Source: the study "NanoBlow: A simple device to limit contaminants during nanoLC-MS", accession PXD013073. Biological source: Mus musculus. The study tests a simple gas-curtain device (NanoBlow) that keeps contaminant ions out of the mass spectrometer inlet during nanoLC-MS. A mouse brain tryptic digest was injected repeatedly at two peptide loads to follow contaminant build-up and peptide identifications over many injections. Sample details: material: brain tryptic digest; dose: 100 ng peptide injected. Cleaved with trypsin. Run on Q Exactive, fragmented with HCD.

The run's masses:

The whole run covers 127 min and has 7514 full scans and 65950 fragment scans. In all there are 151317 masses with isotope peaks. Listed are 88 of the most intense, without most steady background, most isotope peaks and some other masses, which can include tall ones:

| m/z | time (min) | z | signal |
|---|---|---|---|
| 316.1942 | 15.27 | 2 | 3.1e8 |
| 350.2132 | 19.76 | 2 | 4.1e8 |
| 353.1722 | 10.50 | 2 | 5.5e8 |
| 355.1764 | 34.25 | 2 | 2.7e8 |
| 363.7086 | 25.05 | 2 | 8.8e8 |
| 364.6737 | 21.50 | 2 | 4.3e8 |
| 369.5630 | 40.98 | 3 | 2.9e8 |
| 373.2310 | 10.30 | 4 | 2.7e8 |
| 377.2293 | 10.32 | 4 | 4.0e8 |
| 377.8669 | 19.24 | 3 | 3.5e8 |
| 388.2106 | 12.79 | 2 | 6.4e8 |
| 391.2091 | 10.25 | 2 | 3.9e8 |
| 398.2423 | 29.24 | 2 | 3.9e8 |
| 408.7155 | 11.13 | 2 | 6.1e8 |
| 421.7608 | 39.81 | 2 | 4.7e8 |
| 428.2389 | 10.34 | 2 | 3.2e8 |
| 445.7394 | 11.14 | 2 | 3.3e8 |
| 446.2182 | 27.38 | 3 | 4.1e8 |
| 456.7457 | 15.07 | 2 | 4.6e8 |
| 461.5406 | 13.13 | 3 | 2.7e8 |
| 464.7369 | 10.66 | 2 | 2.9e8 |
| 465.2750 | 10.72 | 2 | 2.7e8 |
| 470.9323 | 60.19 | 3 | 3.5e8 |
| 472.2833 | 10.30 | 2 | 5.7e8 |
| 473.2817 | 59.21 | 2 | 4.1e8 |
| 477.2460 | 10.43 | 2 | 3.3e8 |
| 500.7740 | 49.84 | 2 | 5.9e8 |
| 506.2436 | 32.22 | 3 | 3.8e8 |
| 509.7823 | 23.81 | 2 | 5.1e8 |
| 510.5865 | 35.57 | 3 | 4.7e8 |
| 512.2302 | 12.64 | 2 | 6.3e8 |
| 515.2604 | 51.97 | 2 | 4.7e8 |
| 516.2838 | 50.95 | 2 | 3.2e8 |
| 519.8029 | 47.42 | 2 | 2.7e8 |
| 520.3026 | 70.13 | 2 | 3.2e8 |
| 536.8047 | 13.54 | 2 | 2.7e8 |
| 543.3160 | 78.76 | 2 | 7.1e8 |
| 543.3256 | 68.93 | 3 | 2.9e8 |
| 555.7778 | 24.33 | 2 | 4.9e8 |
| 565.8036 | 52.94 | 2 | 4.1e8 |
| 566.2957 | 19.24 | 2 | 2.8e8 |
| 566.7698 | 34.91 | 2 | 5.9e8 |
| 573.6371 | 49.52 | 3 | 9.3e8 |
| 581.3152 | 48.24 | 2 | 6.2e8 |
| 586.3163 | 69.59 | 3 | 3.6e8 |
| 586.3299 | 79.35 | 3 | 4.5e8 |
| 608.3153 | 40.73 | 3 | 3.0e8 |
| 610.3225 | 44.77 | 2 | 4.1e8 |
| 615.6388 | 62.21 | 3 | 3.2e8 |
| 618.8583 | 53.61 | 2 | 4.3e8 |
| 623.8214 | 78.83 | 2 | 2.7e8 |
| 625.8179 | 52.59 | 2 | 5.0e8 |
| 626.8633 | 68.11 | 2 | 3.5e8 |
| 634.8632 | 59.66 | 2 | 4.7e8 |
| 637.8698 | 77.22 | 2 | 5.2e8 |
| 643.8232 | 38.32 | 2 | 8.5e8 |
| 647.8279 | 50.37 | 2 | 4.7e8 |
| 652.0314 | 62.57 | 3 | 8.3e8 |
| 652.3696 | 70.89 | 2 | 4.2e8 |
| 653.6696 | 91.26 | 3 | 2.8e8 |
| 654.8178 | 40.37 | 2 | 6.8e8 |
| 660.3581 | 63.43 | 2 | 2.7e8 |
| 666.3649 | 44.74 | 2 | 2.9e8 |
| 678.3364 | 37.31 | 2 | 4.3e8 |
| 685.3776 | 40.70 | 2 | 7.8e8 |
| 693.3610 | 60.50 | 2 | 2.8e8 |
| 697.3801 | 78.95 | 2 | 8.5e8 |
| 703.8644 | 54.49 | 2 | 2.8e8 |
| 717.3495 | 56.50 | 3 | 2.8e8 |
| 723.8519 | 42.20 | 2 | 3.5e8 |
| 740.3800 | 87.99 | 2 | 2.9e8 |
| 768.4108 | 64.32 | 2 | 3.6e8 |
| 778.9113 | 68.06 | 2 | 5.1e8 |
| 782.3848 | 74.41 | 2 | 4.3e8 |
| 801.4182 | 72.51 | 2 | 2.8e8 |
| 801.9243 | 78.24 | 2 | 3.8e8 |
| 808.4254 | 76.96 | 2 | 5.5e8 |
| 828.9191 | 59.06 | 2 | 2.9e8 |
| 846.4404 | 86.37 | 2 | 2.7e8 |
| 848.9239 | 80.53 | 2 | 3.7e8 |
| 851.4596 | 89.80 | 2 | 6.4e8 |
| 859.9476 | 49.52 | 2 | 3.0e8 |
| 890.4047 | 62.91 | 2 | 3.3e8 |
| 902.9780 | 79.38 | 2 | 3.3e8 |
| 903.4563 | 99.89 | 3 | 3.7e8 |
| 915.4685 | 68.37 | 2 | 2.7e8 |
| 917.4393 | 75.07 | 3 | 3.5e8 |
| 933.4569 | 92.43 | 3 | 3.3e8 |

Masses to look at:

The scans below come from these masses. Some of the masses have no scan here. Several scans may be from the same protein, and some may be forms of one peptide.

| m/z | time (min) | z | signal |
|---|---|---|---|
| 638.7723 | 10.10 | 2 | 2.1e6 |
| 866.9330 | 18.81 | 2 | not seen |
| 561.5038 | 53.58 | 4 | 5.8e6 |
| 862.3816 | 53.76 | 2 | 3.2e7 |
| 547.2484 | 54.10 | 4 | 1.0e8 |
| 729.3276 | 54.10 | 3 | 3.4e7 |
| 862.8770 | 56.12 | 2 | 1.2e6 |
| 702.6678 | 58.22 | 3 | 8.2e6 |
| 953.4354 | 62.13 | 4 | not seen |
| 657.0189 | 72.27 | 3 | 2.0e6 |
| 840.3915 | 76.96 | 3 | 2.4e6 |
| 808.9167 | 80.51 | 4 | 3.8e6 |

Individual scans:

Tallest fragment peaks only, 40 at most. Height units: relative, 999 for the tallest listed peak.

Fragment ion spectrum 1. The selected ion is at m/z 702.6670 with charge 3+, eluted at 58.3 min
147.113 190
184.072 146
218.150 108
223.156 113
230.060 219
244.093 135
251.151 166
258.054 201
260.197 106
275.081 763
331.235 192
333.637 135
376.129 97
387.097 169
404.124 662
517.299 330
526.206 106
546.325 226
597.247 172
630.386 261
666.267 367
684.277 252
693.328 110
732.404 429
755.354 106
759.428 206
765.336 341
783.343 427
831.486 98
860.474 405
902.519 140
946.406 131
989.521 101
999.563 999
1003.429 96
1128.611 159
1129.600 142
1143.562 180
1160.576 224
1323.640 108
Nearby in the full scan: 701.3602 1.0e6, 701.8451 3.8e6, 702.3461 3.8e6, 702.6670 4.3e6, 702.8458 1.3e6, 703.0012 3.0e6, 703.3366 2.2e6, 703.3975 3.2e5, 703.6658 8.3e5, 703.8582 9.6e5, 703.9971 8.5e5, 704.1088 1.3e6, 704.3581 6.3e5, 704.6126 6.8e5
Sequences that fit:
1. HIDC(+57.02)ASVYGNETEIGEALK (prob. 0.99)
From: Aldo-keto reductase family 1 member A1 (Akr1a1, Q9JII6)
Matched peaks: y1+ (147.11), a2+ (223.16), int NE (244.09), b2+ (251.15), y2+ (260.20), y3+ (331.24), b6-H2O++ (333.64), y5+ (517.30), b4+ (526.21), b5+ (597.25), y6+ (630.39), b6-H2O+ (666.27), b6+ (684.28), a7+ (755.35), y7+ (759.43), b7-H2O+ (765.34), b7+ (783.34), y8+ (860.47), b8+ (946.41), y9+ (989.52), b9+ (1003.43), y11-NH3+ (1143.56), y11+ (1160.58), y12+ (1323.64)
Further peaks fit a co-eluting peptide: C(+57.02)NEPAVWSQLAK (2+), giving y2+ (218.15), b2+ (275.08), b3+ (404.12), y5+ (546.33), y6+ (732.40), y9+ (999.56), y10+ (1128.61)

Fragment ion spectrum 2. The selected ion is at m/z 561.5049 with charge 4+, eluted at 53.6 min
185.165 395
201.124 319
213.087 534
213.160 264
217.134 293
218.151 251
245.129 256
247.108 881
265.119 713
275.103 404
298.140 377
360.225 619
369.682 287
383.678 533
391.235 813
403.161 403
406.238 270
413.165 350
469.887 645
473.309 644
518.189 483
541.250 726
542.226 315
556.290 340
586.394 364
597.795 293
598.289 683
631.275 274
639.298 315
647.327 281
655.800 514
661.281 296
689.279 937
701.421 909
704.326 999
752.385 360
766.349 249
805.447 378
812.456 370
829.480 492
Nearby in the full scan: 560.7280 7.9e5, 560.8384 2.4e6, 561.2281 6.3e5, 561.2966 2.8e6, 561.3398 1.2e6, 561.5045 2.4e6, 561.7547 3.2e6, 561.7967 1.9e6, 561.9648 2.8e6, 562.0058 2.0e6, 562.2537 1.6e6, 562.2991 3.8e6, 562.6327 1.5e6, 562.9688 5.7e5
Sequences that fit:
1. FPAEDEFPDLSSHNNH(+57.02)MAK (prob. 0.20)
2. FPAEDEFPDLSSH(+57.02)NNHMAK (prob. 0.15)
3. anything else (prob. 0.65)
The peaks do not settle the modification site.
From: Creatine kinase B-type (Ckb, Q04447), if the peptide is right
Matched peaks (top candidate): y2-NH3+ (201.12), a2+ (217.13), y2+ (218.15), b2+ (245.13), int PAE (298.14), int PAED (413.17), y12+++ (469.89), b5-H2O+ (542.23), y10++ (598.29), y11++ (655.80), a6+ (661.28), b6+ (689.28), y12++ (704.33)

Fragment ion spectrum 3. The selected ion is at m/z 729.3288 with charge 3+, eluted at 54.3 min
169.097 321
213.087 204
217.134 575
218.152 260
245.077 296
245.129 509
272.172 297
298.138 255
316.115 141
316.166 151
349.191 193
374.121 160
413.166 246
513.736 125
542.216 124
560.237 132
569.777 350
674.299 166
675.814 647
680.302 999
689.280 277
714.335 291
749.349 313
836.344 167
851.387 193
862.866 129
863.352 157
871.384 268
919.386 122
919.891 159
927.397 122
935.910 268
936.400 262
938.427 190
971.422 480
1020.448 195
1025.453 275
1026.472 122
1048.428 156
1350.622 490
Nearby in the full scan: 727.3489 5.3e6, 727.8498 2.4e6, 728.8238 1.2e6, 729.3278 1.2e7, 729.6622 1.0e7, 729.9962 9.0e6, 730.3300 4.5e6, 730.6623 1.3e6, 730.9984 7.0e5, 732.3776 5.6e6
Sequences that fit:
1. FPAEDEFPDLSSHNNHMAK (prob. 0.98)
From: Creatine kinase B-type (Ckb, Q04447)
Matched peaks: int PA (169.10), int PD (213.09), a2+ (217.13), y2+ (218.15), int ED (245.08), b2+ (245.13), int PAE (298.14), int AED (316.12), b3+ (316.17), y3+ (349.19), int EDE (374.12), int PAED (413.17), b5+ (560.24), y10++ (569.78), y12++ (675.81), y18+++ (680.30), b6+ (689.28), y6+ (714.34), y13++ (749.35), b7+ (836.34), y7+ (851.39), y15-NH3++ (862.87), y15++ (871.38), b16++ (919.39), b16++ isotope (919.89), y16-NH3++ (927.40), y16++ (935.91), y8+ (938.43), y17++ (971.42), y9+ (1025.45), b9+ (1048.43), y12+ (1350.62)

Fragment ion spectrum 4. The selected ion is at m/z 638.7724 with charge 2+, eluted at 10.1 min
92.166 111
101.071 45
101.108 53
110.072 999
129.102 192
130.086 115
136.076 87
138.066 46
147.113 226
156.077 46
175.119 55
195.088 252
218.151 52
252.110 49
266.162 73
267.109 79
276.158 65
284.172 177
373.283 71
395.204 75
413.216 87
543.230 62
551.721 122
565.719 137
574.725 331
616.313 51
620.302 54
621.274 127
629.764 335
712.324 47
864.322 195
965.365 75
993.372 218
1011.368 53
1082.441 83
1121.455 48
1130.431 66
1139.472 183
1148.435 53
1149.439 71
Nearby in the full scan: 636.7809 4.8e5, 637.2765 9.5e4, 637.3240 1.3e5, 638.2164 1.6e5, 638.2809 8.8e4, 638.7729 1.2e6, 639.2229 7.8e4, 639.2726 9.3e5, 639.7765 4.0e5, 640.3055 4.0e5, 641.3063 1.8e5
Sequences that fit:
1. HGGYQPSDEHK with a sodium ion in place of a proton (+21.982 Da); the site is not settled (prob. 0.90)
From: Creatine kinase B-type (Ckb, Q04447)
Matched peaks: imm. Q (101.07), imm. K (101.11), imm. H (110.07), y1-H2O+ (129.10), y1-NH3+ (130.09), imm. Y (136.08), y1+ (147.11), b2+ (195.09), b3+ (252.11), y2-H2O+ (266.16), int EH (267.11), y2+ (284.17), y3-H2O+ (395.20), y3+ (413.22), b5+ (543.23), b10++ (565.72), p-H2O++ (629.76), b8+ (864.32), b9+ (993.37), y9+ (1082.44), y10-H2O+ (1121.46), b10+ (1130.43), y10+ (1139.47)

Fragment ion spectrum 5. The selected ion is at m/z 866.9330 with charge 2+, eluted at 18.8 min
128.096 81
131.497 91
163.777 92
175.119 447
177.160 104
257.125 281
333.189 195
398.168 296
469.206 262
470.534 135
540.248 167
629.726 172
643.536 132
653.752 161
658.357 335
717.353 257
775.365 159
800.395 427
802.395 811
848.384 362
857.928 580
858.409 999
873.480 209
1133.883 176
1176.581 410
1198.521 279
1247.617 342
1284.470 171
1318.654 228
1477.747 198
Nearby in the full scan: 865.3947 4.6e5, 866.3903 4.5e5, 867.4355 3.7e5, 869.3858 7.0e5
Sequences that fit:
1. QQSAAASTDSKPIDASR (prob. 0.99)
From: Aminoacyl tRNA synthase complex-interacting multifunctional protein 1 (Aimp1, P31230)
Matched peaks: y1+ (175.12), b2+ (257.13), y3+ (333.19), b4-NH3+ (398.17), b5-NH3+ (469.21), b6-NH3+ (540.25), y6+ (658.36), p-H2O++ (857.93), p-NH3++ (858.41), y8+ (873.48), y11+ (1176.58), y12+ (1247.62), y13+ (1318.65)

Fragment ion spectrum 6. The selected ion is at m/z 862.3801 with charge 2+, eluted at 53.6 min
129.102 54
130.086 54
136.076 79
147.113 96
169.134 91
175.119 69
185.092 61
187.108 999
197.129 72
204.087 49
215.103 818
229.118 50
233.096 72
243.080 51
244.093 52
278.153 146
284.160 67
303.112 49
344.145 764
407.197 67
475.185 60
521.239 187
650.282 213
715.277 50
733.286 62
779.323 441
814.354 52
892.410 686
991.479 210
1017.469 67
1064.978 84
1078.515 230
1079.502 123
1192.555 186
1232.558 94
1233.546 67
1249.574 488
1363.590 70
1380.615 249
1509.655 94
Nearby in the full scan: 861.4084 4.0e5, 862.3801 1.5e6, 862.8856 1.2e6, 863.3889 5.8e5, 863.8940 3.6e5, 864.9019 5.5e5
Sequences that fit:
1. DVEMGNSVIEENEMK (prob. 0.99)
From: Excitatory amino acid transporter 1 (Slc1a3, P56564)
Matched peaks: y1-H2O+ (129.10), y1-NH3+ (130.09), y1+ (147.11), a2+ (187.11), b2+ (215.10), int VE (229.12), int EN (244.09), y2+ (278.15), int MGN (303.11), b3+ (344.15), y3+ (407.20), b4+ (475.19), y4+ (521.24), y5+ (650.28), b7-H2O+ (715.28), b7+ (733.29), y6+ (779.32), y7+ (892.41), y8+ (991.48), y9+ (1078.52), y10+ (1192.56), y11-NH3+ (1232.56), y11+ (1249.57), y12-NH3+ (1363.59), y12+ (1380.62), y13+ (1509.66)

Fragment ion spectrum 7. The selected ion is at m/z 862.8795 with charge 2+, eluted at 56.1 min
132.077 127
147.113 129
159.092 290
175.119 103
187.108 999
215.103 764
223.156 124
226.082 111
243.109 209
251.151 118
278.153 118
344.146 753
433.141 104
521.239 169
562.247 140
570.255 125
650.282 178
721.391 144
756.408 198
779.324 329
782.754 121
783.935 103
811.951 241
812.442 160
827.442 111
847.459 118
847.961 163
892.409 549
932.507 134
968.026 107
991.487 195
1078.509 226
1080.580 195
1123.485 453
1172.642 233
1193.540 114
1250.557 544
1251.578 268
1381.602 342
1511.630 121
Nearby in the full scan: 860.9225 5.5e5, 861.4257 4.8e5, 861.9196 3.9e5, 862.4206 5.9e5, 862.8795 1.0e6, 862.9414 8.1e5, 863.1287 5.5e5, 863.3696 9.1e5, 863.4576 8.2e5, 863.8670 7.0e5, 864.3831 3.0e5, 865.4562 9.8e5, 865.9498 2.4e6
Compared with scan 6, the neutral mass is about 1.00 Da heavier. Shared peaks include that scan's y1+, y2+, y4+, y5+, y6+, y7+, y8+ and y9+. Shifted by that mass: that scan's y10+ to 1193.54, y11+ to 1250.56, y12+ to 1381.60.
Sequences that fit:
1. DVEMGN(+0.98)SVIEENEMK (prob. 0.99)
From: Excitatory amino acid transporter 1 (Slc1a3, P56564)
Matched peaks: y1+ (147.11), a2+ (187.11), b2+ (215.10), y2+ (278.15), b3+ (344.15), int EMGN(+0.98) (433.14), y4+ (521.24), y5+ (650.28), y6+ (779.32), y7+ (892.41), y8+ (991.49), y9+ (1078.51), y10+ (1193.54), y11+ (1250.56), y12+ (1381.60)

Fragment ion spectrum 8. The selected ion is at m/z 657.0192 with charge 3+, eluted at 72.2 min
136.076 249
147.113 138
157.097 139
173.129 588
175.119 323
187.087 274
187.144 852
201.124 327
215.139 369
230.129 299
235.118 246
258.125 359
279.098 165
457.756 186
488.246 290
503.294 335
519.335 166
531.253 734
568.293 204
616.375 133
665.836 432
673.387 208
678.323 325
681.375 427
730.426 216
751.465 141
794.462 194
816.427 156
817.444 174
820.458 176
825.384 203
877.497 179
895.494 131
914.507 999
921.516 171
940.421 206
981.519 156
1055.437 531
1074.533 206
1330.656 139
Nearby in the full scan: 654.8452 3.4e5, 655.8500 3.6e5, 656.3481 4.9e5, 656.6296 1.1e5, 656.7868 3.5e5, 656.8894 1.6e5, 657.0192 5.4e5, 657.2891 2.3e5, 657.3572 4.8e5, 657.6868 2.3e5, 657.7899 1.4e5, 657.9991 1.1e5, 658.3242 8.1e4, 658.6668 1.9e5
Sequences that fit:
1. PHLGYILTC(+57.02)PSNLGTGLR (prob. 0.99)
From: Creatine kinase B-type (Ckb, Q04447)
Matched peaks: imm. Y (136.08), y1+ (175.12), b2+ (235.12), y9++ (457.76), y5+ (503.29), b5+ (568.29), y6+ (616.38), b6+ (681.38), y7+ (730.43), b7+ (794.46), y8+ (817.44), b8-H2O+ (877.50), b8+ (895.49), y9+ (914.51), y10+ (1074.53)

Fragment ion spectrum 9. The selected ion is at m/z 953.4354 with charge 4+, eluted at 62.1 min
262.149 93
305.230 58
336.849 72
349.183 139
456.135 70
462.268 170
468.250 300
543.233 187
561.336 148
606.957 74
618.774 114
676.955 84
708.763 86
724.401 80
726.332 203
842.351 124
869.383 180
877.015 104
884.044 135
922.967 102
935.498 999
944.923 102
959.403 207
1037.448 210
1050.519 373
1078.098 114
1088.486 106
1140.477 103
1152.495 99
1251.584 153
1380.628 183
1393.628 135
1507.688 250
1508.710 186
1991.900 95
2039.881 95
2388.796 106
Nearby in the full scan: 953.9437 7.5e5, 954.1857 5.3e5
Sequences that fit:
1. HGGYQPSDEH(+57.02)KTDLNPDNLQGGDDLDPNYVLSSR (prob. 0.30)
2. anything else (prob. 0.70)
From: Creatine kinase B-type (Ckb, Q04447), if the peptide is right
Matched peaks: y2+ (262.15), y3+ (349.18), y4+ (462.27), y8++ (468.25), b5+ (543.23), y5+ (561.34), y6+ (724.40), b8+ (842.35), y8+ (935.50), b26+++ (959.40), y9+ (1050.52), b19++ (1088.49), b20++ (1152.50), y14+ (1507.69)

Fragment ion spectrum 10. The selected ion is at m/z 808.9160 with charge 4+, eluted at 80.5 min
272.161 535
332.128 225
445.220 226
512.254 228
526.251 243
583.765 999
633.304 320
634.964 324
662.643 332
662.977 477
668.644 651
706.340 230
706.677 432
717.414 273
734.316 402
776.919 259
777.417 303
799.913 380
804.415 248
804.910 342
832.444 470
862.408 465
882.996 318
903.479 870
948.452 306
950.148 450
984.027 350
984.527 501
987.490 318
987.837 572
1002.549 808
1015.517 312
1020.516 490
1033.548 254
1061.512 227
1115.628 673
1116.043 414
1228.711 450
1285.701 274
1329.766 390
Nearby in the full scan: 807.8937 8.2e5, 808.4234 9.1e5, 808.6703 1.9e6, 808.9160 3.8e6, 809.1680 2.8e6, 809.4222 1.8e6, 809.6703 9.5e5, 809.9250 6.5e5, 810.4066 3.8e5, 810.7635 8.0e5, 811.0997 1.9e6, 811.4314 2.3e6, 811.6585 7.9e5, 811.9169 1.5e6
Sequences that fit:
1. TAVIDHHNYDVSDLGQHTLIVADTENLLK at M+1 (prob. 0.85)
2. anything else (prob. 0.15)
From: Dolichyl-diphosphooligosaccharide--protein glycosyltransferase 48 kDa subunit (Ddost, O54734)
Matched peaks: b3+ (272.16), b9++ (526.25), b10++ (583.77), b11++ (633.30), b17+++ (634.96), b18+++ (668.64), b19+++ (706.34), b19+++ isotope (706.68), y6+ (717.41), p-NH3++++ (804.42), y7+ (832.44), y16++ (883.00), y8+ (903.48), y18++ (984.03), y9-H2O+ (984.53), y26+++ (987.49), y9+ (1002.55), y27+++ (1020.52), y19++ (1033.55), y10+ (1115.63), y11+ (1228.71), y12+ (1329.77)

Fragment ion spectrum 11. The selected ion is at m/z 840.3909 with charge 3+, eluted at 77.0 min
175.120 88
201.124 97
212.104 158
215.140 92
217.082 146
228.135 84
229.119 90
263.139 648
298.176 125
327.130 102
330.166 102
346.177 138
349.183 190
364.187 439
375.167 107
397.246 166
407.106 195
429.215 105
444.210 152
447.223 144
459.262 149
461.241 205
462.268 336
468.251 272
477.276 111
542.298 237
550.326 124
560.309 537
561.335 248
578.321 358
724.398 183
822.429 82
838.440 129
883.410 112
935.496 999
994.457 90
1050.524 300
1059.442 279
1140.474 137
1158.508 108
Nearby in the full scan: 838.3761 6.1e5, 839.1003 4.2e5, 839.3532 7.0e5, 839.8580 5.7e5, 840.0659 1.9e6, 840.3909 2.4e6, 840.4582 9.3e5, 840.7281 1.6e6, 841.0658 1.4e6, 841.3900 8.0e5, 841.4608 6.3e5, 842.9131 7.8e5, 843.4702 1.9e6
Sequences that fit:
1. TDLNPDNLQ(+0.98)GGDDLDPNYVLSSR (prob. 0.60)
2. TDLNPDNLQGGDDLDPNYVLSSR at M+1 (prob. 0.20)
3. TDLNPDN(+0.98)LQGGDDLDPNYVLSSR (prob. 0.10)
From: Creatine kinase B-type (Ckb, Q04447)
Matched peaks (top candidate): y1+ (175.12), int LS (201.12), int NP (212.10), b2+ (217.08), int LN (228.14), int DL (229.12), int YV (263.14), int NPD (327.13), b3+ (330.17), y3+ (349.18), int PNY (375.17), b4+ (444.21), y4+ (462.27), y8++ (468.25), y5+ (561.34), y6+ (724.40), y7+ (838.44), b8+ (883.41), y8+ (935.50), b9-H2O+ (994.46), y9+ (1050.52)

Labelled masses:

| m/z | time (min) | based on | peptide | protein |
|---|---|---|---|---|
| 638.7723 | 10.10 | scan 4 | HGGYQPSDEHK with a sodium ion in place of a proton (+21.982 Da) (unlocalised) | Ckb |
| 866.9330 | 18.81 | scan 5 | QQSAAASTDSKPIDASR | Aimp1 |
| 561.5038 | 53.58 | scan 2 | FPAEDEFPDLSSHNNH(+57.02)MAK (only a guess) | Ckb, if the peptide is right |
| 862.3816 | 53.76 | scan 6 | DVEMGNSVIEENEMK | Slc1a3 |
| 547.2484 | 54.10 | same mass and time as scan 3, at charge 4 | FPAEDEFPDLSSHNNHMAK | Ckb |
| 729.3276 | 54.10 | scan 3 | FPAEDEFPDLSSHNNHMAK | Ckb |
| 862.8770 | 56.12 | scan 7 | DVEMGN(+0.98)SVIEENEMK | Slc1a3 |
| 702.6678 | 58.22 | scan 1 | HIDC(+57.02)ASVYGNETEIGEALK | Akr1a1 |
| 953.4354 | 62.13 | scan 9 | HGGYQPSDEH(+57.02)KTDLNPDNLQGGDDLDPNYVLSSR (only a guess) | Ckb, if the peptide is right |
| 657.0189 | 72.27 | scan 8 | PHLGYILTC(+57.02)PSNLGTGLR | Ckb |
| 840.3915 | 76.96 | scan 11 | TDLNPDNLQ(+0.98)GGDDLDPNYVLSSR (modification uncertain) | Ckb |
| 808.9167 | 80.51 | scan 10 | TAVIDHHNYDVSDLGQHTLIVADTENLLK at M+1 | Ddost |

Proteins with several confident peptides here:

- Scans 3, 4, 8 and 11: 4 peptides of Creatine kinase B-type (Ckb, Q04447). These scans cover residues 14-32, 97-130 and 275-292 of its 381 residues. Scans 2 and 9 may belong here too.